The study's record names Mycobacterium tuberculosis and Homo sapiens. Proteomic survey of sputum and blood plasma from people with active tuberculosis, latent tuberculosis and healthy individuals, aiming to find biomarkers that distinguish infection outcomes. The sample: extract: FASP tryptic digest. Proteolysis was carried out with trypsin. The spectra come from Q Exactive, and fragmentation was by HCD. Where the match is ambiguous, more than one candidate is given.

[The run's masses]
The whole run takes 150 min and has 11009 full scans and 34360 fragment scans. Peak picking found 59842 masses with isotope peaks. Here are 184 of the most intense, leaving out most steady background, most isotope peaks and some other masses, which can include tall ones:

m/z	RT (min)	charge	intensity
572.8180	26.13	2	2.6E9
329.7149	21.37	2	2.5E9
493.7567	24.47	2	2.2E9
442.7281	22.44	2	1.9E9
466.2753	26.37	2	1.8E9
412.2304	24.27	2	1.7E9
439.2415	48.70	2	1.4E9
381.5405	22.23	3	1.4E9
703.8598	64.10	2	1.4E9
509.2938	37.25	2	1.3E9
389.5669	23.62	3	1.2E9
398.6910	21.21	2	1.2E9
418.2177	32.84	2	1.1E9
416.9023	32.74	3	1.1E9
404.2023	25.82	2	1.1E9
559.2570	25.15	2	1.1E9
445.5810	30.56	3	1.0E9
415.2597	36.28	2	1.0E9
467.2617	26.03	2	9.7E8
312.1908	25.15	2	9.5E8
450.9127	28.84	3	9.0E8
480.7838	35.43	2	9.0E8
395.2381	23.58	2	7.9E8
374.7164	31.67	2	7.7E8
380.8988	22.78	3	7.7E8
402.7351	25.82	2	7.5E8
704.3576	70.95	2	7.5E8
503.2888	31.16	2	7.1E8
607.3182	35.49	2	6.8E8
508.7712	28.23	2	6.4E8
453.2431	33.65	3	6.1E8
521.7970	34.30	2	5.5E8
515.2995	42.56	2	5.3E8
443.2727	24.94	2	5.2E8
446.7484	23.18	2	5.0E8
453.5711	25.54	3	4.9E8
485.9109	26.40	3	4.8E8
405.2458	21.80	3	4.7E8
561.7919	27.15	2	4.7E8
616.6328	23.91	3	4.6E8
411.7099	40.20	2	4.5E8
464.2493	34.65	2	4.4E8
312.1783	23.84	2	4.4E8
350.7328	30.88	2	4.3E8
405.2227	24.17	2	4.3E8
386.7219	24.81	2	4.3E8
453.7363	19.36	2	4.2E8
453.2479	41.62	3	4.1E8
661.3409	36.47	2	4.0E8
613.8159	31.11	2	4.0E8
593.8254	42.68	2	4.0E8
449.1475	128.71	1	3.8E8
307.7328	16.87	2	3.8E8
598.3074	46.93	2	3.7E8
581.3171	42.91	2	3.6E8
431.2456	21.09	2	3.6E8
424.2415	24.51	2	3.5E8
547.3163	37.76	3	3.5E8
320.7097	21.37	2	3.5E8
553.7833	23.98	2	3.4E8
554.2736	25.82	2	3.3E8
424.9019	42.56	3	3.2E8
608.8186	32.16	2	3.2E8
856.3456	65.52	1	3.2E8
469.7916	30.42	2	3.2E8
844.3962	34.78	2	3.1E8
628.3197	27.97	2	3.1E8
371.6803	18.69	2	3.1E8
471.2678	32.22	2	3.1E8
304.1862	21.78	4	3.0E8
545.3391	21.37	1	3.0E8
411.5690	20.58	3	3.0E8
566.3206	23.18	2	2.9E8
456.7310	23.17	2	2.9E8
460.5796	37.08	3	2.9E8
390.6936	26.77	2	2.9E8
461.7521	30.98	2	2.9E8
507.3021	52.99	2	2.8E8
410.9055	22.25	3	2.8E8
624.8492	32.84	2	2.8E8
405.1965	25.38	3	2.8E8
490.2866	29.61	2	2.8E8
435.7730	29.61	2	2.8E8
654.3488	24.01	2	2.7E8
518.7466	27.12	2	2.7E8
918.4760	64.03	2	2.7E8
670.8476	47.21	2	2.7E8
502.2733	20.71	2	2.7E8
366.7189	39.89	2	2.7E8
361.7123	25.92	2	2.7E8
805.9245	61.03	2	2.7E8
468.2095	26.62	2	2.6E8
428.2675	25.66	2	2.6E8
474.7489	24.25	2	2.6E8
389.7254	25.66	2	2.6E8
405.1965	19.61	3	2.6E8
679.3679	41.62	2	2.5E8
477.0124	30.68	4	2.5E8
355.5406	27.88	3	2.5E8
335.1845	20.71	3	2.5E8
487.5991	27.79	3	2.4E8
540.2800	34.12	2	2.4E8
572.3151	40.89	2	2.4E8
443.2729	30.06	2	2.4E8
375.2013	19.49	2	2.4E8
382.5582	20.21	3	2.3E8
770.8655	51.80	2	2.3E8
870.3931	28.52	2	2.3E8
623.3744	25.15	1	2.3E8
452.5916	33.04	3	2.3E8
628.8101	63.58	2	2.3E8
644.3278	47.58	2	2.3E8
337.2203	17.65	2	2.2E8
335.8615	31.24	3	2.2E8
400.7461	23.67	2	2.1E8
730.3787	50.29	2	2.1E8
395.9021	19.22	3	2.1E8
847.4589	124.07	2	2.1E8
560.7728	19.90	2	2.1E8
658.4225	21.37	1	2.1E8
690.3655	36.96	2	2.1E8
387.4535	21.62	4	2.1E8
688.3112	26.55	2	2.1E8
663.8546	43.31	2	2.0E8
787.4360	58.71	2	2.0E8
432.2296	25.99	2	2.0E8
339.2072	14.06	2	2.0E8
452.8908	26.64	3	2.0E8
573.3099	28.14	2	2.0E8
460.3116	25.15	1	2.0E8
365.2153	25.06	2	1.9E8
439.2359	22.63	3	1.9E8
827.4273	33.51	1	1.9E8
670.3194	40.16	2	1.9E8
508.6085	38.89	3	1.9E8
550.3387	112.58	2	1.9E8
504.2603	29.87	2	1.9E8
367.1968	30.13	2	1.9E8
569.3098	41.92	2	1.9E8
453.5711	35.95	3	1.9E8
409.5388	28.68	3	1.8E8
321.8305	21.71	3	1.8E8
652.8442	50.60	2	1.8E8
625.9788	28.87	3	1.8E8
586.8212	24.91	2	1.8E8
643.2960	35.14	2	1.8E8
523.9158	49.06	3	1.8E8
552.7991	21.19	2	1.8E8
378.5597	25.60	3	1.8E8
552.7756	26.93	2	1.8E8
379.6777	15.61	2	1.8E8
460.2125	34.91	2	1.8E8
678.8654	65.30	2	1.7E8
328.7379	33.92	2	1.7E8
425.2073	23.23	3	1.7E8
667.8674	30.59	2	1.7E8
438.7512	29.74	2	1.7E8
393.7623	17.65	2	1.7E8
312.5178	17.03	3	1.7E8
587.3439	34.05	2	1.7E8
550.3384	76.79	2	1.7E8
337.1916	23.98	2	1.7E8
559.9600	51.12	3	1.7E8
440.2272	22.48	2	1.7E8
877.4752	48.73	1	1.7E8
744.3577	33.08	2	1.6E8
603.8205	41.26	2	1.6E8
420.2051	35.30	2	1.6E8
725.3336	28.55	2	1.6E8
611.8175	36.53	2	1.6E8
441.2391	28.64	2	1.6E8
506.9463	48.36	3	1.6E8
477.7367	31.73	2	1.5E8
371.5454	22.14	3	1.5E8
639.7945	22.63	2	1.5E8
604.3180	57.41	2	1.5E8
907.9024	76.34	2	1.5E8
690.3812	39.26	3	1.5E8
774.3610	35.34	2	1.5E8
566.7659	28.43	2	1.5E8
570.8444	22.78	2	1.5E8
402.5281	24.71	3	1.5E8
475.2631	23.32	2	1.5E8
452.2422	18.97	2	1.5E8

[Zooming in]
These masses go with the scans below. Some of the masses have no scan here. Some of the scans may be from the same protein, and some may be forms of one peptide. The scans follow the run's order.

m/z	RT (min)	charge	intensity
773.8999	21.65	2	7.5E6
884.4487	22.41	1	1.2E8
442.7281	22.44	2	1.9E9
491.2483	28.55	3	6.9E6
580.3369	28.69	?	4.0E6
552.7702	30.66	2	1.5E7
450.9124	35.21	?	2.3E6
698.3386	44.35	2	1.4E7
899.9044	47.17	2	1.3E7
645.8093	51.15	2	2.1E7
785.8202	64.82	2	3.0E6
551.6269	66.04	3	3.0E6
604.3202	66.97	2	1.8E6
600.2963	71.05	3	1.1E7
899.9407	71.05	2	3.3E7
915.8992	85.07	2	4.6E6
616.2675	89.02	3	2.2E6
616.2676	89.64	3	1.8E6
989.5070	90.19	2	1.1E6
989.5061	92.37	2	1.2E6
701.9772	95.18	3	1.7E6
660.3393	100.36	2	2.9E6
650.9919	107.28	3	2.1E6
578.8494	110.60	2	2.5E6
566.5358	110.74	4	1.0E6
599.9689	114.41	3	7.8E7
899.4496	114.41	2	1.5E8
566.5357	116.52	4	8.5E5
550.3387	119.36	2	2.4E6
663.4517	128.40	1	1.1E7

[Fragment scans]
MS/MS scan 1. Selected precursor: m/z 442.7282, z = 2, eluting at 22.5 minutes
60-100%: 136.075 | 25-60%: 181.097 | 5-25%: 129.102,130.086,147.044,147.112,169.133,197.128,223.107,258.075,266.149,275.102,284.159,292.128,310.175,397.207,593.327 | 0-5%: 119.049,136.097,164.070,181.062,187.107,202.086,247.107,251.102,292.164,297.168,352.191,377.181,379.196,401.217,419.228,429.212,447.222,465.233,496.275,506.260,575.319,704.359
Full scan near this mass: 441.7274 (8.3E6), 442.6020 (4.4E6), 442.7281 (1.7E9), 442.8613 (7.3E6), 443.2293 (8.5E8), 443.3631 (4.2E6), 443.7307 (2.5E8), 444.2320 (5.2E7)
What each peak is: y1 +K at 147.112 | y2 +Y at 310.175 | y3 +S at 397.207 | y4 +V at 496.275 | y5 +P at 593.327 | y5^2+ at 297.168 | b2 +YQ at 292.128 | y1-H2O at 129.102 | y1-NH3 at 130.086 | y2-H2O at 292.164 | y3-H2O at 379.196 | y5-H2O at 575.319 | y6-NH3 at 704.359 | y6-H2O^2+ at 352.191 | b2-NH3 at 275.102 | internal PV-CO at 169.133 | internal VS at 187.107 | internal PV at 197.128 | internal SY-CO at 223.107 | internal SY at 251.102 | internal PVS-H2O at 266.149 | internal PVS at 284.159 | internal PVSY at 447.222 | imm. Y at 136.075
Ranking:
  YQPVSYK: high

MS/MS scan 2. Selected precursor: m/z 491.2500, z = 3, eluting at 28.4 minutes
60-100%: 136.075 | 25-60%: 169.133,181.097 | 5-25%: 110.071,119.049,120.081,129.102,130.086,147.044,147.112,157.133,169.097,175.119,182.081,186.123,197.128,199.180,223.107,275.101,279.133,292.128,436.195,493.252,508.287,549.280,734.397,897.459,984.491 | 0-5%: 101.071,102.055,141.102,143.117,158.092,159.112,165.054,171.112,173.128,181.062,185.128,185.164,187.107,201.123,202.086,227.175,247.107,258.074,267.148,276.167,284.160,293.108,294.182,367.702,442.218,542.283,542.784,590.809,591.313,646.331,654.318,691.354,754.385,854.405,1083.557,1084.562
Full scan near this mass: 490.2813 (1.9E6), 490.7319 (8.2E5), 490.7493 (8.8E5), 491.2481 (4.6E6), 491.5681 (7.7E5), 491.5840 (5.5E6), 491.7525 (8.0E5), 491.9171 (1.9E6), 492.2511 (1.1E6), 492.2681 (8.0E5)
Relative to scan 1, this peptide measures about 587.29 Da heavier. Recurring here: that scan's b2. Moved by the same mass, divided by the ion's charge: scan 1's y1 to 734.397 (y5 here), y2 to 897.459 (y6 here), y3 to 984.491 (y7 here), y4 to 1083.557 (y8 here), y5^2+ to 590.809 (y9^2+ here).
What each peak is: y1 +R at 175.119 | y2 +T at 276.167 | y3 +C[+57.0215] at 436.195 | y4 +L at 549.280 | y5 +K[+57.0215] at 734.397 | y5^2+ at 367.702 | y6 +Y at 897.459 | y7 +S at 984.491 | y8 +V at 1083.557 | y8^2+ at 542.283 | y9^2+ +P at 590.809 | b2 +YQ at 292.128 | y1-NH3 at 158.092 | y10-NH3^2+ at 646.331 | b2-NH3 at 275.101 | internal PVS at 284.160 | imm. Q at 101.071 | imm. Y at 136.075 | y8 isotope at 1084.562
Ranking:
  YQPVSYK[+57.0215]LC[+57.0215]TR: fairly high

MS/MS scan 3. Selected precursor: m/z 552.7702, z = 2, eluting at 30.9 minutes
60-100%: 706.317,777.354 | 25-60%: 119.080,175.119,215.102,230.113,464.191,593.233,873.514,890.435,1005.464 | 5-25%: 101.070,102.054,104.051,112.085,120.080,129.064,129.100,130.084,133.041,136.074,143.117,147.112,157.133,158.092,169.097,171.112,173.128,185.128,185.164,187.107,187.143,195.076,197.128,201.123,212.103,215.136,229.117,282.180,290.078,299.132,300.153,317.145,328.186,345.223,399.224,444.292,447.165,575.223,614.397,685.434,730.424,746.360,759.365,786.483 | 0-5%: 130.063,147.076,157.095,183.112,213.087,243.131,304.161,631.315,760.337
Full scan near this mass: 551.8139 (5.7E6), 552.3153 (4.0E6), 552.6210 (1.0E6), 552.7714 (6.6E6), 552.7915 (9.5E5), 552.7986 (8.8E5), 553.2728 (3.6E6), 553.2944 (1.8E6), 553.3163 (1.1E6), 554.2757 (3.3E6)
What each peak is: y1 +R at 175.119 | y2 +E at 304.161 | y3 +C[+57.0215] at 464.191 | y4 +E at 593.233 | y5 +L at 706.317 | y6 +A at 777.354 | y7 +I at 890.435 | y8 +D at 1005.464 | b2 +VD at 215.102 | b3 +I at 328.186 | b4 +A at 399.224 | y1-NH3 at 158.092 | y3-NH3 at 447.165 | y4-H2O at 575.223 | a2 at 187.107 | internal IA-CO at 157.133 | internal IA at 185.128 | internal DI-CO at 201.123 | internal DI at 229.117 | internal LE at 243.131 | internal EC[+57.0215] at 290.078 | internal DIA at 300.153 | imm. E at 102.054 | imm. R-NH3 at 112.085 | imm. C(cam) at 133.041
Ranking:
  VDIALEC[+57.0215]ER: high

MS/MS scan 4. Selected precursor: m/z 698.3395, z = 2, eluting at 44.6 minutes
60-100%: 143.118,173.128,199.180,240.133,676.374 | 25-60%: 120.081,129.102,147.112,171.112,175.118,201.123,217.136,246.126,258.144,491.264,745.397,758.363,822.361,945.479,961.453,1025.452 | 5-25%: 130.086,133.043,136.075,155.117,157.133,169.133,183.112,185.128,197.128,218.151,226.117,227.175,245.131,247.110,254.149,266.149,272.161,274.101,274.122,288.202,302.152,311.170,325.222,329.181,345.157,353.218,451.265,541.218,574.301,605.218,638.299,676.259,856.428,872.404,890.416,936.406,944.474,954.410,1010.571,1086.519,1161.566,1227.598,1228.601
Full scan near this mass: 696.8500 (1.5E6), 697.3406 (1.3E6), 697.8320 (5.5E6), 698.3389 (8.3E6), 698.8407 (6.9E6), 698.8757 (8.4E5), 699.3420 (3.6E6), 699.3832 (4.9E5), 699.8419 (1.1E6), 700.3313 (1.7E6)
What each peak is: y1 +K at 147.112 | y2 +A at 218.151 | y4 +C[+57.0215]L at 491.264 | y5 +M[+15.9949] at 638.299 | y7 +NW[+15.9949] at 954.410 | y8 +A at 1025.452 | b2 +GI at 171.112 | b3 +S at 258.144 | y1-H2O at 129.102 | y1-NH3 at 130.086 | y2-NH3 at 201.123 | y5-CH4SO at 574.301 | y7-CH4SO at 890.416 | y8-CH4SO at 961.453 | y10-CH4SO at 1161.566 | b3-H2O at 240.133 | b4-H2O at 353.218 | a2 at 143.118 | internal SLA-H2O at 254.149 | internal SLA at 272.161 | internal C[+57.0215]LA at 345.157 | imm. C(cam) at 133.043
Ranking:
  GISLANW[+15.9949]M[+15.9949]C[+57.0215]LAK: medium

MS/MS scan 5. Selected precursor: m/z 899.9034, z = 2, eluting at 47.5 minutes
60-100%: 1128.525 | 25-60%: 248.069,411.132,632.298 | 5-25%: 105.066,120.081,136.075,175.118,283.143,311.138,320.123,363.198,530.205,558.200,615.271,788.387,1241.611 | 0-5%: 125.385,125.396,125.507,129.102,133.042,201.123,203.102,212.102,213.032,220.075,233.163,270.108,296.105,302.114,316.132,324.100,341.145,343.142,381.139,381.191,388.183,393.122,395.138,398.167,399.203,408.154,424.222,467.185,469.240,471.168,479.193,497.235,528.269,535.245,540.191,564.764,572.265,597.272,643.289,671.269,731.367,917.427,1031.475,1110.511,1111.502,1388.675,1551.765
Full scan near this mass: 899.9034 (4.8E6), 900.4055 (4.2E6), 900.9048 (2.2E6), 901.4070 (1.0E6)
What each peak is: y1 +R at 175.118 | y3 +ST at 363.198 | y5 +GD at 535.245 | y6 +P at 632.298 | y7 +V at 731.367 | y8 +G at 788.387 | y9 +E at 917.427 | y10 +N at 1031.475 | y11 +P at 1128.525 | y11^2+ at 564.764 | y12 +I at 1241.611 | y13 +F at 1388.675 | b2 +SC[+57.0215] at 248.069 | b3 +Y at 411.132 | b4 +F at 558.200 | y6-NH3 at 615.271 | y11-H2O at 1110.511 | y11-NH3 at 1111.502 | b3-H2O at 393.122 | b4-H2O at 540.191 | a2 at 220.075 | a4 at 530.205 | internal PN at 212.102 | internal PGD at 270.108 | internal YF-CO at 283.143 | internal C[+57.0215]Y-CO at 296.105 | internal YF at 311.138 | internal C[+57.0215]Y at 324.100 | internal PNE at 341.145 | internal PNEG at 398.167 | internal YFI at 424.222 | internal C[+57.0215]YF at 471.168 | internal PNEGV at 497.235 | imm. F at 120.081 | imm. C(cam) at 133.042 | imm. Y at 136.075
Ranking:
  SC[+57.0215]YFIPNEGVPGDSTR: high

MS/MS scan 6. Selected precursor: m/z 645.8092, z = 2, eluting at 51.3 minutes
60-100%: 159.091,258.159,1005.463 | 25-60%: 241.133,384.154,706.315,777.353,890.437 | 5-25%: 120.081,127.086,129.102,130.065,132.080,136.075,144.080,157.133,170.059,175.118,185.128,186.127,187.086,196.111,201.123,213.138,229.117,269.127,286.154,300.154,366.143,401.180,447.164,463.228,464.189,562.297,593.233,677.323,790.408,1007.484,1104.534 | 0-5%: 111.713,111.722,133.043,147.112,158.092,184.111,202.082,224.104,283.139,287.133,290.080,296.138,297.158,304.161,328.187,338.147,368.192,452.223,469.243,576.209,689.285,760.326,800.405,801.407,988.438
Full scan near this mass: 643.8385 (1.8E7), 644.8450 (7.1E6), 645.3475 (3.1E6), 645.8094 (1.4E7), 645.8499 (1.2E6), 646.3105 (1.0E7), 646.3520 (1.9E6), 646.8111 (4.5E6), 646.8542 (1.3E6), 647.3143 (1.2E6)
Against scan 3, this peptide measures about 186.08 Da heavier. Shared peaks include scan 3's y1, y2, y3, y4, y5, y6, y7 and y8. Shifted by that mass: scan 3's b2 to 401.180 (b3 here).
What each peak is: y1 +R at 175.118 | y2 +E at 304.161 | y3 +C[+57.0215] at 464.189 | y4 +E at 593.233 | y5 +L at 706.315 | y6 +A at 777.353 | y7 +I at 890.437 | y8 +D at 1005.463 | y9 +V at 1104.534 | b2 +WV at 286.154 | b3 +D at 401.180 | y1-NH3 at 158.092 | y2-NH3 at 287.133 | y3-NH3 at 447.164 | y4-NH3 at 576.209 | y5-NH3 at 689.285 | y6-NH3 at 760.326 | y8-NH3 at 988.438 | a2 at 258.159 | internal IA-CO at 157.133 | internal IA at 185.128 | internal DI-CO at 201.123 | internal DI at 229.117 | internal EC[+57.0215] at 290.080 | internal DIA at 300.154 | internal VDI at 328.187 | imm. C(cam) at 133.043 | imm. W at 159.091
Ranking:
  WVDIALEC[+57.0215]ER: high

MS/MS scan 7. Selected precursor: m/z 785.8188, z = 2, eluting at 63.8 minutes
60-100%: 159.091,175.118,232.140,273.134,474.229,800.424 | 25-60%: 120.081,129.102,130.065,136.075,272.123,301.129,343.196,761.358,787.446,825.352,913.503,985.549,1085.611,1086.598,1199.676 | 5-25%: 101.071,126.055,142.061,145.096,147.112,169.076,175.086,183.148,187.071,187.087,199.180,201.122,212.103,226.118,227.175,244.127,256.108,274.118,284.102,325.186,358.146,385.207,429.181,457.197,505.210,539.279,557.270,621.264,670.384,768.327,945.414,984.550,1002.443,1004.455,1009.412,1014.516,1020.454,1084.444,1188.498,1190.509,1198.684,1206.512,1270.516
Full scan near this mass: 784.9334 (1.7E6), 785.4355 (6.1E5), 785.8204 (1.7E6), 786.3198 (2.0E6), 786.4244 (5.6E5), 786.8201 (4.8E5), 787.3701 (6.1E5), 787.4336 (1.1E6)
What each peak is: y1 +R at 175.118 | y4 +PSD at 474.229 | y9 at 1084.444 | y11 +GE at 1270.516 | b2 +NW at 301.129 | b3 +G at 358.146 | y4-NH3 at 457.197 | y8-H2O at 1009.412 | y8-H2O^2+ at 505.210 | b2-NH3 at 284.102 | a2 at 273.134 | imm. F at 120.081 | imm. W at 159.091
Ranking:
  NWGEGW[+31.9898]GFMPSDR: very low
  NWGEGWGFM[+31.9898]PSDR: very low

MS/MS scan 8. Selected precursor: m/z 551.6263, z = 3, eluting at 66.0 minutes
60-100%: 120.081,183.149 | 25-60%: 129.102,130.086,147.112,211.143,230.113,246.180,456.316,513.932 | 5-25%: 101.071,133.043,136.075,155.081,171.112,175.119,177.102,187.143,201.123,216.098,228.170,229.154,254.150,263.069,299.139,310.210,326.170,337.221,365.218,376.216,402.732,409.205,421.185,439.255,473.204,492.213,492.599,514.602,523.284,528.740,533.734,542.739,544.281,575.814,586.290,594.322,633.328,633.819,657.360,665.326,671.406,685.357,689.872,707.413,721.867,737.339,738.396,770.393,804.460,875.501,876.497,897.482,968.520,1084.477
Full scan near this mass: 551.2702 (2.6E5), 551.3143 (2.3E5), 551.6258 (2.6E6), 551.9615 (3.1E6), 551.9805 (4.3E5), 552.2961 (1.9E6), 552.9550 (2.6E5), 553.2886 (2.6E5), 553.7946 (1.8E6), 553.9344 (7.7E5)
What each peak is: no assignments
Ranking: not identified

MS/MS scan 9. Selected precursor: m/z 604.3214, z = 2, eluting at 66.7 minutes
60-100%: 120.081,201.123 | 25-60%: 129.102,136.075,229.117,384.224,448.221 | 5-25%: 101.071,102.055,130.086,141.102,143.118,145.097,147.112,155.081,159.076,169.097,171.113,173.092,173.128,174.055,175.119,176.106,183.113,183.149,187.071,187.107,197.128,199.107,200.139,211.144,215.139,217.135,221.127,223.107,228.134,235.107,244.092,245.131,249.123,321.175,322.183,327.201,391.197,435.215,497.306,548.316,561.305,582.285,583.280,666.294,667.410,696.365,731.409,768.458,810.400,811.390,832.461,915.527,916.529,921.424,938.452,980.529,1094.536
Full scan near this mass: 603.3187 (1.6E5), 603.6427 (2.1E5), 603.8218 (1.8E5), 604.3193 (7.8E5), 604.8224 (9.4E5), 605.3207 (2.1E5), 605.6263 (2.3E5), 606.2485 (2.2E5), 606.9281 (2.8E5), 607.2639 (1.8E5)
What each peak is: y1 +K at 147.112 | y3 +PM[+15.9949] at 391.197 | y4 +G at 448.221 | y5 +I at 561.305 | y7 +GL at 731.409 | y8 +T at 832.461 | b2 +DI at 229.117 | y1-H2O at 129.102 | y1-NH3 at 130.086 | y3-CH4SO at 327.201 | y4-CH4SO at 384.224 | y5-CH4SO at 497.306 | y7-CH4SO at 667.410 | y8-CH4SO at 768.458 | y9-CH4SO at 915.527 | a2 at 201.123 | imm. F at 120.081 | y9-CH4SO isotope at 916.529
Ranking:
  DIFTGLIGPM[+15.9949]K: medium
  DIFTGLIGP[+15.9949]MK: very low

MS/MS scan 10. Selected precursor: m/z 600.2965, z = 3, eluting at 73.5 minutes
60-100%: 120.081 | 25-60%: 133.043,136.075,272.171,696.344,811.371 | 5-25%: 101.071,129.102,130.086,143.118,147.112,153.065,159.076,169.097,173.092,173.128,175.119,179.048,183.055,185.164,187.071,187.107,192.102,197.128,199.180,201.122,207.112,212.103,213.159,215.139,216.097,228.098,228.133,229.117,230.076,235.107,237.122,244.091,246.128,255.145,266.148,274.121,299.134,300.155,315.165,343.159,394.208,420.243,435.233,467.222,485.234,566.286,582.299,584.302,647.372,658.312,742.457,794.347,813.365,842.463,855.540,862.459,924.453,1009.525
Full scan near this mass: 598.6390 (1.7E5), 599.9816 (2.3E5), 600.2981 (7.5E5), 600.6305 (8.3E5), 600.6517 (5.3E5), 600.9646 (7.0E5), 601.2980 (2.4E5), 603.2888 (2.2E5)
What each peak is: y1 +R at 175.119 | y2 +P at 272.171 | y3 +Y at 435.233 | y4 +F at 582.299 | y5 +N at 696.344 | y6 +N[+0.9840] at 811.371 | y7 +L at 924.453 | y2-NH3 at 255.145 | y6-NH3 at 794.347 | b3-H2O at 228.098 | b4-H2O at 299.134 | b6-H2O at 485.234 | b7-H2O at 584.302 | internal GT at 159.076 | internal SV-H2O at 169.097 | internal TA at 173.092 | internal SV at 187.107 | internal LN[+0.9840]-CO at 201.122 | internal LN[+0.9840] at 229.117 | internal N[+0.9840]N at 230.076 | internal C[+57.0215]L-CO at 246.128 | internal C[+57.0215]L at 274.121 | internal LN[+0.9840]N at 343.159 | imm. F at 120.081 | imm. C(cam) at 133.043 | imm. Y at 136.075
Ranking:
  SGTASVVC[+57.0215]LLN[+0.9840]NFYPR: fairly high

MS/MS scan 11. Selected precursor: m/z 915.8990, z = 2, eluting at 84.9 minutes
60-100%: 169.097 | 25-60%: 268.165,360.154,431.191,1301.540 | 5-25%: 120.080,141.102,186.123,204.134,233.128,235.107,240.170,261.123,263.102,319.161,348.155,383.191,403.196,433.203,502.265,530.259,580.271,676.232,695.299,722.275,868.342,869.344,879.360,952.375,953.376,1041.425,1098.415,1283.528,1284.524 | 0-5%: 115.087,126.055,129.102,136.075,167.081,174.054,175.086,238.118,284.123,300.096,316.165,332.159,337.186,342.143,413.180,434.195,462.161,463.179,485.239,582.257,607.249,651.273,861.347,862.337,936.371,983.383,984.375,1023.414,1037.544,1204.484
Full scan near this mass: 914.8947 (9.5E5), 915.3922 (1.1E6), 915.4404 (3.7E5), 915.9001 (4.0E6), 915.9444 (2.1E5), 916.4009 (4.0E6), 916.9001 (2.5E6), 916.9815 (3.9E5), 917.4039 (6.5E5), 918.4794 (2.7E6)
What each peak is: y2 +GK at 204.134 | y3 +D at 319.161 | y4 +N at 433.203 | y5 +F at 580.271 | y6 +D at 695.299 | y9 +SGW[+15.9949] at 1041.425 | y10 +Y at 1204.484 | y11 +P at 1301.540 | y11^2+ at 651.273 | b2 +DF at 263.102 | b3 +P at 360.154 | b4 +A at 431.191 | b5 +V at 530.259 | y1-H2O at 129.102 | y2-H2O at 186.123 | y7-H2O at 879.360 | y9-H2O at 1023.414 | y11-H2O at 1283.528 | y11-NH3 at 1284.524 | b3-H2O at 342.143 | b4-H2O at 413.180 | a2 at 235.107 | a3 at 332.159 | a4 at 403.196 | a5 at 502.265 | internal PA-CO at 141.102 | internal PA at 169.097 | internal PY-CO at 233.128 | internal PY at 261.123 | internal PAV at 268.165 | internal FPA at 316.165 | internal PYS at 348.155 | internal SGW[+15.9949]D at 462.161 | internal PYSGW[+15.9949] at 607.249 | internal PYSGW[+15.9949]D at 722.275 | imm. F at 120.080 | imm. Y at 136.075
Ranking:
  DFPAVPYSGW[+15.9949]DFNDGK: medium

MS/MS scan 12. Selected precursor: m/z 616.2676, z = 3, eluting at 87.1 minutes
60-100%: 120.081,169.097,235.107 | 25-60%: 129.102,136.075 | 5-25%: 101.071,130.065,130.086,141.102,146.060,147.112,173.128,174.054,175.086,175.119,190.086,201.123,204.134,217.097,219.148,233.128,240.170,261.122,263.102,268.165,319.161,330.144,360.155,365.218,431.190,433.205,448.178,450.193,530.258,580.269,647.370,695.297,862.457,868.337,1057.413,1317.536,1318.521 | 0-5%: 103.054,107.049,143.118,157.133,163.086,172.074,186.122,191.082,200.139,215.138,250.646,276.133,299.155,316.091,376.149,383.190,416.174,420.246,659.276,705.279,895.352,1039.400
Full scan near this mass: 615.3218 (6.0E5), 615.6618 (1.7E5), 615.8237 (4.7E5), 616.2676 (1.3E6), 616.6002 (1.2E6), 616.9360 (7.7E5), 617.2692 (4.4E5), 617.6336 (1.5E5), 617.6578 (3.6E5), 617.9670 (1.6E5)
What each peak is: y1 +K at 147.112 | y2 +G at 204.134 | y3 +D at 319.161 | y4 +N at 433.205 | y5 +F at 580.269 | y6 +D at 695.297 | y9 +SGW[+31.9898] at 1057.413 | y11 +PY at 1317.536 | y11^2+ at 659.276 | b2 +DF at 263.102 | b3 +P at 360.155 | b4 +A at 431.190 | b5 +V at 530.258 | y1-H2O at 129.102 | y1-NH3 at 130.086 | y2-H2O at 186.122 | y4-NH3 at 416.174 | y7-H2O at 895.352 | y7-H2O^2+ at 448.178 | y9-H2O at 1039.400 | a2 at 235.107 | internal PA-CO at 141.102 | internal PA at 169.097 | internal PY-CO at 233.128 | internal PY at 261.122 | internal PAV at 268.165 | internal PAVP at 365.218 | imm. F at 120.081 | imm. Y at 136.075
Ranking:
  DFPAVPYSGW[+31.9898]DFNDGK: fairly high

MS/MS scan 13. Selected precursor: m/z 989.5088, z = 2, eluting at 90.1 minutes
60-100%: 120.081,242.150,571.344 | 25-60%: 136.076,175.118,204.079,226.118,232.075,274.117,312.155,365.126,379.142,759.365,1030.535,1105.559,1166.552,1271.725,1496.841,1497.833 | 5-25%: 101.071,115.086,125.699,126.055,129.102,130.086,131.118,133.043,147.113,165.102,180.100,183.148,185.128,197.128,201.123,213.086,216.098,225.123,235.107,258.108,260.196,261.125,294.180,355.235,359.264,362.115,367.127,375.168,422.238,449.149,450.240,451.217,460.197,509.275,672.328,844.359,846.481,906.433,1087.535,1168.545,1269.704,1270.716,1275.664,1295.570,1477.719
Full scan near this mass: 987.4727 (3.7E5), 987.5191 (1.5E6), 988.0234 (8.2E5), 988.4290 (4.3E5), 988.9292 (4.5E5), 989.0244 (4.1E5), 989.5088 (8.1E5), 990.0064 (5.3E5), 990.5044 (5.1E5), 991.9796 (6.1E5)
What each peak is: y1 +K at 147.113 | y2 +L at 260.196 | y3 +V at 359.264 | y5 +PD at 571.344 | y7 +FQ at 846.481 | y9 +GW[+15.9949] at 1105.559 | y11 +GI at 1275.664 | b2 +IQ at 242.150 | b3 +L at 355.235 | y1-H2O at 129.102 | y1-NH3 at 130.086 | y8-H2O at 1030.535 | b2-NH3 at 225.123 | internal PDV at 312.155 | internal LM[+15.9949]N at 375.168 | imm. Q at 101.071 | imm. F at 120.081
Ranking:
  IQLM[+15.9949]NSGIGW[+15.9949]FQPDVLK: medium

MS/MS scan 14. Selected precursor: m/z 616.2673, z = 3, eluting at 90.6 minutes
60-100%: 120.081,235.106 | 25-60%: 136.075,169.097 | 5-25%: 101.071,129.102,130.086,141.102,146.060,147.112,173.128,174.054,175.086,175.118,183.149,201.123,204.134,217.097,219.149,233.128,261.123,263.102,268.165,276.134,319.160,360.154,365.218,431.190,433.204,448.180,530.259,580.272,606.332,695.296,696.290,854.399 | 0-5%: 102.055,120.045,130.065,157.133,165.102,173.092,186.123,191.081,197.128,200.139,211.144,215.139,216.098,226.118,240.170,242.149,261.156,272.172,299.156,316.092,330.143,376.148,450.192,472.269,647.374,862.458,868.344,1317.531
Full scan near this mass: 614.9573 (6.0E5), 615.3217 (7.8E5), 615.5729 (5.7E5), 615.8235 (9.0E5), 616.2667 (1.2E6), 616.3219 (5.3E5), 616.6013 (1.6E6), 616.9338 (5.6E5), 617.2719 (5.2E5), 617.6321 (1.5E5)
The same precursor as scan 12, but 3 min later. The peaks in common include scan 12's b5, y1, y2, y3, y4, y5, y6 and y11.
What each peak is: y1 +K at 147.112 | y2 +G at 204.134 | y3 +D at 319.160 | y4 +N at 433.204 | y5 +F at 580.272 | y6 +D at 695.296 | y11 at 1317.531 | b2 +DF at 263.102 | b3 +P at 360.154 | b4 +A at 431.190 | b5 +V at 530.259 | y1-H2O at 129.102 | y1-NH3 at 130.086 | y2-H2O at 186.123 | y7-H2O^2+ at 448.180 | a2 at 235.106 | internal PA-CO at 141.102 | internal PA at 169.097 | internal VP at 197.128 | internal PY-CO at 233.128 | internal PY at 261.123 | internal PAV at 268.165 | internal PAVP at 365.218 | imm. F at 120.081 | imm. Y at 136.075
Ranking:
  DFPAVPYSGW[+31.9898]DFNDGK: fairly high

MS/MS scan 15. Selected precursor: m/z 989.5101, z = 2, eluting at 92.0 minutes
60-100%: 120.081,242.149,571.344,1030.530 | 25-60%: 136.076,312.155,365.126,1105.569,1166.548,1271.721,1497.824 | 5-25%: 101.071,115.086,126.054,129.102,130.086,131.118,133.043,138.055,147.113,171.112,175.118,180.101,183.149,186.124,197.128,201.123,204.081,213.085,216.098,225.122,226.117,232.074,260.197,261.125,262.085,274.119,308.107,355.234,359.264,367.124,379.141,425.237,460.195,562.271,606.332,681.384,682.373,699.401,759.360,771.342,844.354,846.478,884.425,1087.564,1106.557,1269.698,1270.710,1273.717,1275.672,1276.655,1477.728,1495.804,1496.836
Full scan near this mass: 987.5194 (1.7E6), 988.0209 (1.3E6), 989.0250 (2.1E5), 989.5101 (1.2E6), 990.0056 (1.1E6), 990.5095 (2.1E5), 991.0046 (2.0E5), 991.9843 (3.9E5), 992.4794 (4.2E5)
What each peak is: y1 +K at 147.113 | y2 +L at 260.197 | y3 +V at 359.264 | y5 +PD at 571.344 | y6 +Q at 699.401 | y7 +F at 846.478 | y9 +GW[+15.9949] at 1105.569 | y11 +GI at 1275.672 | b2 +IQ at 242.149 | b3 +L at 355.234 | y1-H2O at 129.102 | y1-NH3 at 130.086 | y6-H2O at 681.384 | y6-NH3 at 682.373 | y8-H2O at 1030.530 | y9-H2O at 1087.564 | b2-NH3 at 225.122 | internal GI at 171.112 | internal PD at 213.085 | internal QP at 226.117 | internal LM[+15.9949] at 261.125 | internal M[+15.9949]N at 262.085 | internal PDV at 312.155 | internal PDVL at 425.237 | imm. Q at 101.071 | imm. F at 120.081
Ranking:
  IQLM[+15.9949]NSGIGW[+15.9949]FQPDVLK: medium

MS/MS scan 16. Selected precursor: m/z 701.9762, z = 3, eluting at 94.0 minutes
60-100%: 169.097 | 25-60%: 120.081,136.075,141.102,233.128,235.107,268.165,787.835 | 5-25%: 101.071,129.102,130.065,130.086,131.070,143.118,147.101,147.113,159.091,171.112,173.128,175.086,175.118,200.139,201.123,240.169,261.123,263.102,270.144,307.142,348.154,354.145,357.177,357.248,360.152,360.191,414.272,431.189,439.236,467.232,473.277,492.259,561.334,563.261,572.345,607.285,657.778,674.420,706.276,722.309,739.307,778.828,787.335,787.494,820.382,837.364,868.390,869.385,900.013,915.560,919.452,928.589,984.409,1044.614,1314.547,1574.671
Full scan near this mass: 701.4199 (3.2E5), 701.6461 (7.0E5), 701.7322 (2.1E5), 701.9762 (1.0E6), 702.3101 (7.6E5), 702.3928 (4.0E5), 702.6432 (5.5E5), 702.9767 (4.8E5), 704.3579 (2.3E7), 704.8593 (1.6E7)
Relative to scan 12, this peptide measures about 257.13 Da heavier. The peaks in common include scan 12's b2, b3, b4 and y1. Moved by the same mass, divided by the ion's charge: that scan's y9 to 1314.547 (y11 here), y11 to 1574.671 (y13 here), y11^2+ to 787.835 (y13^2+ here).
What each peak is: y1 +K at 147.113 | y2 +C[+57.0215] at 307.142 | y4 +GK at 492.259 | y5 +D at 607.285 | y6 +N[+0.9840] at 722.309 | y7 +F at 869.385 | y8 +D at 984.409 | y11 +SGW at 1314.547 | y11^2+ at 657.778 | y12^2+ +Y at 739.307 | y13 +P at 1574.671 | y13^2+ at 787.835 | y14^2+ +V at 837.364 | b2 +DF at 263.102 | b3 +P at 360.152 | b4 +A at 431.189 | y1-H2O at 129.102 | y1-NH3 at 130.086 | y13-H2O^2+ at 778.828 | a2 at 235.107 | internal PA-CO at 141.102 | internal AV-CO at 143.118 | internal PA at 169.097 | internal AV at 171.112 | internal PY-CO at 233.128 | internal PY at 261.123 | internal PAV at 268.165 | internal PYS at 348.154 | internal VPY at 360.191 | imm. F at 120.081 | imm. Y at 136.075 | imm. W at 159.091
Ranking:
  DFPAVPYSGWDFN[+0.9840]DGKC[+57.0215]K: high

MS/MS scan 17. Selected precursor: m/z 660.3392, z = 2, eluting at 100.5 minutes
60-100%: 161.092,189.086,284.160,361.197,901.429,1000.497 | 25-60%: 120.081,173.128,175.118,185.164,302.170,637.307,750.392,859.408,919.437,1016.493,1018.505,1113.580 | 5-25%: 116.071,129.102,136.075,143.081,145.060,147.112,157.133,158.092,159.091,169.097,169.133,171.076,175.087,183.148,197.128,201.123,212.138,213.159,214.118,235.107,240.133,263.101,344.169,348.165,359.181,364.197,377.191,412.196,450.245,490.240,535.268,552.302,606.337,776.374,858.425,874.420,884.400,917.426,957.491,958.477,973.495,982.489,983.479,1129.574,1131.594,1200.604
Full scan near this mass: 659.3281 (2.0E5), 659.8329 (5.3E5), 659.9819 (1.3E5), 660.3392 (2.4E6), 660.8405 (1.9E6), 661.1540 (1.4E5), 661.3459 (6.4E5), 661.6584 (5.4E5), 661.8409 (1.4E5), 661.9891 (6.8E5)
What each peak is: no assignments
Ranking: unidentified

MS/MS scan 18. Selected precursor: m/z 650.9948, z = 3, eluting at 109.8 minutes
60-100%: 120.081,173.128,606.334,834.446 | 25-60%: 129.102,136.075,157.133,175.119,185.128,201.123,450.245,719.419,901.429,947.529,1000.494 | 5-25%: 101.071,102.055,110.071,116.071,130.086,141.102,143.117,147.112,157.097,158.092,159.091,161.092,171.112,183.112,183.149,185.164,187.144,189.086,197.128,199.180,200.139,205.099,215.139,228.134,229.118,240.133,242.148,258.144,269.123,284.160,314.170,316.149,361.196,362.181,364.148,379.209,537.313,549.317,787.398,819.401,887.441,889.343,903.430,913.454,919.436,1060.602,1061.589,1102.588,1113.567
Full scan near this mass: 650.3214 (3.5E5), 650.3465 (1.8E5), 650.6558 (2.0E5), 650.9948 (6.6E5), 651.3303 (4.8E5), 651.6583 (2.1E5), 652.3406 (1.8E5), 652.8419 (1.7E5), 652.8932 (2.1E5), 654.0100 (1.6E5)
What each peak is: y1 +R at 175.119 | y3 +GF at 379.209 | y4 +A at 450.245 | y5 +V at 549.317 | y6 +G at 606.334 | y7 +I at 719.419 | y8 +D at 834.446 | y9 +I at 947.529 | y14^2+ at 819.401 | b2 +IA at 185.128 | b3 +E at 314.170 | y1-NH3 at 158.092 | y3-H2O at 361.196 | y3-NH3 at 362.181 | a2 at 157.133 | internal GV-CO at 129.102 | internal IG-CO at 143.117 | internal GV at 157.097 | internal IG at 171.112 | internal ID-CO at 201.123 | internal GF at 205.099 | internal GVA at 228.134 | internal ID at 229.118 | internal AEY at 364.148 | imm. E at 102.055 | imm. H at 110.071 | imm. F at 120.081 | imm. Y at 136.075
Ranking:
  IAEYM[+15.9949]NH[+15.9949]LIDIGVAGFR: medium

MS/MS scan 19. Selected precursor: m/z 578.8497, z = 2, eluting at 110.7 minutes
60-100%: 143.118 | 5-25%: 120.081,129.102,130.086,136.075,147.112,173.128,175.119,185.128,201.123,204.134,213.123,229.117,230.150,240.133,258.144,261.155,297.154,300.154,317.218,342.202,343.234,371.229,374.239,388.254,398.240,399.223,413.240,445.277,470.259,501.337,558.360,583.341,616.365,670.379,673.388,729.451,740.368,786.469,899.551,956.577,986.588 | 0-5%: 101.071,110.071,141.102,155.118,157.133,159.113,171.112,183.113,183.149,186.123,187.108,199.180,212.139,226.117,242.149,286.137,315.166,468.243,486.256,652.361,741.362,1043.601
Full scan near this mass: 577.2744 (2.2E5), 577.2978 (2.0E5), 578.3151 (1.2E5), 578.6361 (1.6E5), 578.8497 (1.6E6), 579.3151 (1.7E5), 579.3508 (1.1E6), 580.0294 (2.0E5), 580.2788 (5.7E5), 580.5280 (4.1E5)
What each peak is: y1 +K at 147.112 | y2 +G at 204.134 | y3 +L at 317.218 | y4 +A at 388.254 | y5 +L at 501.337 | y6 +D at 616.365 | y7 +L at 729.451 | y9 +GL at 899.551 | y10 +S at 986.588 | b1 +[+57.0215]-L at 171.112 | b2 +S at 258.144 | b3 +G at 315.166 | y1-H2O at 129.102 | y1-NH3 at 130.086 | y2-H2O at 186.123 | y2-NH3 at 187.108 | y4-NH3 at 371.229 | b2-H2O at 240.133 | b3-H2O at 297.154 | a1 at 143.118 | a2 at 230.150 | internal LA-CO at 157.133 | internal LA at 185.128 | internal LD-CO at 201.123 | internal LD at 229.117 | internal ALG at 242.149 | internal DLA at 300.154 | internal LLD at 342.202 | internal GLLD at 399.223 | internal LDLA at 413.240
Ranking:
  [+57.0215]-LSGLLDLALGK: low
  LSGLLD[+57.0215]LALGK: very low

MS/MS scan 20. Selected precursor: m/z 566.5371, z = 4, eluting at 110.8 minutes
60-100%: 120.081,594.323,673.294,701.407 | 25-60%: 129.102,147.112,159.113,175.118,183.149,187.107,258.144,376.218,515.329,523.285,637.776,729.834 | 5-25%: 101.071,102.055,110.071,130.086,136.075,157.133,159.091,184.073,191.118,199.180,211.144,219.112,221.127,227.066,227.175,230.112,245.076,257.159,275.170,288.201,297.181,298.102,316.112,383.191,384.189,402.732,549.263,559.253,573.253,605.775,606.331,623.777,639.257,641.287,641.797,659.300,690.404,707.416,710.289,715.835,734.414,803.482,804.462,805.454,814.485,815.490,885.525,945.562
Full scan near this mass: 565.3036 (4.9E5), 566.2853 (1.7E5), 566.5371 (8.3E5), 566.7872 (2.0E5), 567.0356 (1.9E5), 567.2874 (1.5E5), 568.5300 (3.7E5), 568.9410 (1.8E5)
What each peak is: y1 +K at 147.112 | y2 +Q at 275.170 | y3 +T at 376.218 | b2 +ED at 245.076 | y1-H2O at 129.102 | y1-NH3 at 130.086 | y2-H2O at 257.159 | y2-NH3 at 258.144 | b2-H2O at 227.066 | a1 at 102.055 | imm. Q at 101.071
Ranking:
  EDVLNNKLSDALAM[+15.9949]VEETQK: very low

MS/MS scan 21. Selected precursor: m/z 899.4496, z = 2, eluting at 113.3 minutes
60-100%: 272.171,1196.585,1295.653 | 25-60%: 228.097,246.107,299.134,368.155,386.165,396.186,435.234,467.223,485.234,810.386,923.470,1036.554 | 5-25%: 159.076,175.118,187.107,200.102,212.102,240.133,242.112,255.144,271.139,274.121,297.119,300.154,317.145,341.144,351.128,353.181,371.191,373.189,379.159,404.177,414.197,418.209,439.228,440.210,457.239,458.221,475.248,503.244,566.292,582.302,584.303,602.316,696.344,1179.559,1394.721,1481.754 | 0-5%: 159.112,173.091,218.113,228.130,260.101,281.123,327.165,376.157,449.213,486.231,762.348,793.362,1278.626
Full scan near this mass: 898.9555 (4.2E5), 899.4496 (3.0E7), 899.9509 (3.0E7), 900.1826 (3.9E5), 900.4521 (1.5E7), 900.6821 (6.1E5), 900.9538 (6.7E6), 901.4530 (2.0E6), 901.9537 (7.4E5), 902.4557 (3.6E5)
Compared with scan 10, the neutral mass is about 0.98 Da lighter. Shared peaks include that scan's y1, y2, y3, y4 and y5. Moved by the same mass: that scan's y6 to 810.386, y7 to 923.470.
What each peak is: y1 +R at 175.118 | y2 +P at 272.171 | y3 +Y at 435.234 | y4 +F at 582.302 | y5 +N at 696.344 | y6 +N at 810.386 | y7 +L at 923.470 | y8 +L at 1036.554 | y9 +C[+57.0215] at 1196.585 | y10 +V at 1295.653 | y11 +V at 1394.721 | y12 +S at 1481.754 | b3 +SGT at 246.107 | b4 +A at 317.145 | b5 +S at 404.177 | b6 +V at 503.244 | b7 +V at 602.316 | b8 +C[+57.0215] at 762.348 | y2-NH3 at 255.144 | y3-NH3 at 418.209 | y6-NH3 at 793.362 | y9-NH3 at 1179.559 | y10-NH3 at 1278.626 | b3-H2O at 228.097 | b4-H2O at 299.134 | b5-H2O at 386.165 | b6-H2O at 485.234 | b7-H2O at 584.303 | a3 at 218.113 | a6 at 475.248 | internal GT at 159.076 | internal SV-CO at 159.112 | internal TA at 173.091 | internal SV at 187.107 | internal C[+57.0215]L at 274.121 | internal VC[+57.0215]L at 373.189
Ranking:
  SGTASVVC[+57.0215]LLNNFYPR: high

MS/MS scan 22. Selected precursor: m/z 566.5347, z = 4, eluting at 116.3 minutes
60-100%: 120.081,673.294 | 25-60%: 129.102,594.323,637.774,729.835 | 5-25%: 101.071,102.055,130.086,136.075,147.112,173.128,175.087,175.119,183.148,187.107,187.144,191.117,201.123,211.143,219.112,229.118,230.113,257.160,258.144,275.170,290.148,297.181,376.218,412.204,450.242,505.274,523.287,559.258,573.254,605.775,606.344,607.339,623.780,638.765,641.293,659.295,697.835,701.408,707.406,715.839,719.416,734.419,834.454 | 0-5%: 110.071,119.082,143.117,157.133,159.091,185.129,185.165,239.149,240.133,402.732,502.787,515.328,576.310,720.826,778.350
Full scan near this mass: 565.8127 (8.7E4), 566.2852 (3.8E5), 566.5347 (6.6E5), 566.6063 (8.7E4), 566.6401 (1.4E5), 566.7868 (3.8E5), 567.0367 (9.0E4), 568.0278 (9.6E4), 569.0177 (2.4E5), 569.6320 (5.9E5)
What each peak is: y1 +K at 147.112 | y2 +Q at 275.170 | y3 +T at 376.218 | y1-H2O at 129.102 | y1-NH3 at 130.086 | y2-H2O at 257.160 | y2-NH3 at 258.144 | a1 at 102.055 | imm. Q at 101.071
Ranking:
  EDVLNNKLSDALAM[+15.9949]VEETQK: very low

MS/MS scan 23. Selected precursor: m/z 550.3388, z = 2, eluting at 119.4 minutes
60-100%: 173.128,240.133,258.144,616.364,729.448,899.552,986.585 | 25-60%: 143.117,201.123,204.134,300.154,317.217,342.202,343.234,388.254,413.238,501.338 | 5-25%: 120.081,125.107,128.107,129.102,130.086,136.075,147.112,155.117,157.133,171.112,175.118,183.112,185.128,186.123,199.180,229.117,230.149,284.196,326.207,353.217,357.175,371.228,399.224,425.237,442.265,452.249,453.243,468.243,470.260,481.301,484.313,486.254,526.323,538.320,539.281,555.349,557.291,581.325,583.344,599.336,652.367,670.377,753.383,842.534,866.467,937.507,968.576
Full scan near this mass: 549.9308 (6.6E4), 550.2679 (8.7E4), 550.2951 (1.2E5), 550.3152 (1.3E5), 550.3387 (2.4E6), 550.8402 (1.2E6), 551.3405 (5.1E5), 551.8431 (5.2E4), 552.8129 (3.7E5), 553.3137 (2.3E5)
What each peak is: y1 +K at 147.112 | y2 +G at 204.134 | y3 +L at 317.217 | y4 +A at 388.254 | y5 +L at 501.338 | y6 +D at 616.364 | y7 +L at 729.448 | y8 +L at 842.534 | y9 +G at 899.552 | y10 +S at 986.585 | b2 +LS at 201.123 | b3 +G at 258.144 | b4 +L at 371.228 | b5 +L at 484.313 | b6 +D at 599.336 | y1-H2O at 129.102 | y1-NH3 at 130.086 | y2-H2O at 186.123 | y10-H2O at 968.576 | b2-H2O at 183.112 | b3-H2O at 240.133 | b4-H2O at 353.217 | b6-H2O at 581.325 | a2 at 173.128 | a3 at 230.149 | a4 at 343.234 | internal GL-CO at 143.117 | internal LA-CO at 157.133 | internal GL at 171.112 | internal LA at 185.128 | internal LD at 229.117 | internal GLL at 284.196 | internal DLA at 300.154 | internal LLD at 342.202 | internal GLLD at 399.224 | internal LDLA at 413.238
Ranking:
  LSGLLDLALGK: high

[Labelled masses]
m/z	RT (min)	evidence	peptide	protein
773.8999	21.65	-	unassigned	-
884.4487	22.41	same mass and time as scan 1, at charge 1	YQPVSYK	AMY1A (or a close relative)
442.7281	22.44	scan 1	YQPVSYK	AMY1A (or a close relative)
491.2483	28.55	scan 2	YQPVSYK[+57.0215]LC[+57.0215]TR	AMY1A (or a close relative)
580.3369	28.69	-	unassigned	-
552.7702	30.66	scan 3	VDIALEC[+57.0215]ER	AMY1A (or a close relative)
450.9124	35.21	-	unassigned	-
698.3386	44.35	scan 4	GISLANW[+15.9949]M[+15.9949]C[+57.0215]LAK (uncertain)	LYZ, if the peptide is right
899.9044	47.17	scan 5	SC[+57.0215]YFIPNEGVPGDSTR	MSMB
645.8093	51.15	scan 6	WVDIALEC[+57.0215]ER	AMY1A (or a close relative)
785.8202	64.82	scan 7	NWGEGW[+31.9898]GFMPSDR (only a guess)	AMY1A (or a close relative), if the peptide is right
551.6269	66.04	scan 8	unassigned	-
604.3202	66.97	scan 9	DIFTGLIGPM[+15.9949]K (uncertain)	CP, if the peptide is right
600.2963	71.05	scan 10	SGTASVVC[+57.0215]LLN[+0.9840]NFYPR	Immunoglobulin kappa light chain (P0DOX7) (or a close relative)
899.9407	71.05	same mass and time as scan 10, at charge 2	SGTASVVC[+57.0215]LLN[+0.9840]NFYPR	Immunoglobulin kappa light chain (P0DOX7) (or a close relative)
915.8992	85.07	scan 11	DFPAVPYSGW[+15.9949]DFNDGK (uncertain)	AMY1A (or a close relative), if the peptide is right
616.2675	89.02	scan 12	DFPAVPYSGW[+31.9898]DFNDGK	AMY1A (or a close relative)
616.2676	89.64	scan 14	DFPAVPYSGW[+31.9898]DFNDGK	AMY1A (or a close relative)
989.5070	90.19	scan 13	IQLM[+15.9949]NSGIGW[+15.9949]FQPDVLK (uncertain)	BPIFB1, if the peptide is right
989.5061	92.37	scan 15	IQLM[+15.9949]NSGIGW[+15.9949]FQPDVLK (uncertain)	BPIFB1, if the peptide is right
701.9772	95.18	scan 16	DFPAVPYSGWDFN[+0.9840]DGKC[+57.0215]K	AMY1A (or a close relative)
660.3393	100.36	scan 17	unassigned	-
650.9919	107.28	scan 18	IAEYM[+15.9949]NH[+15.9949]LIDIGVAGFR (uncertain)	AMY1A (or a close relative), if the peptide is right
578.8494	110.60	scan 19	[+57.0215]-LSGLLDLALGK (only a guess)	AMY1A, if the peptide is right
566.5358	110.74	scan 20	EDVLNNKLSDALAM[+15.9949]VEETQK (only a guess)	-
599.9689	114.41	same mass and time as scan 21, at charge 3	SGTASVVC[+57.0215]LLNNFYPR	Immunoglobulin kappa light chain (P0DOX7) (or a close relative)
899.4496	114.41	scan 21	SGTASVVC[+57.0215]LLNNFYPR	Immunoglobulin kappa light chain (P0DOX7) (or a close relative)
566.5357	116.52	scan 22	EDVLNNKLSDALAM[+15.9949]VEETQK (only a guess)	-
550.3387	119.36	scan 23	LSGLLDLALGK	AMY1A
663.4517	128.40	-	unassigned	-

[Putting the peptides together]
- Scans 1, 2, 3, 6, 12, 14, 16 and 23: 7 peptides of Alpha-amylase 1A (AMY1A, P0DUB6). These scans cover residues 36-45, 77-87, 140-157 and 177-187 of its 511 residues. 6 of the peptides could also come from a close relative. Scans 7, 11, 18 and 19 may belong here too.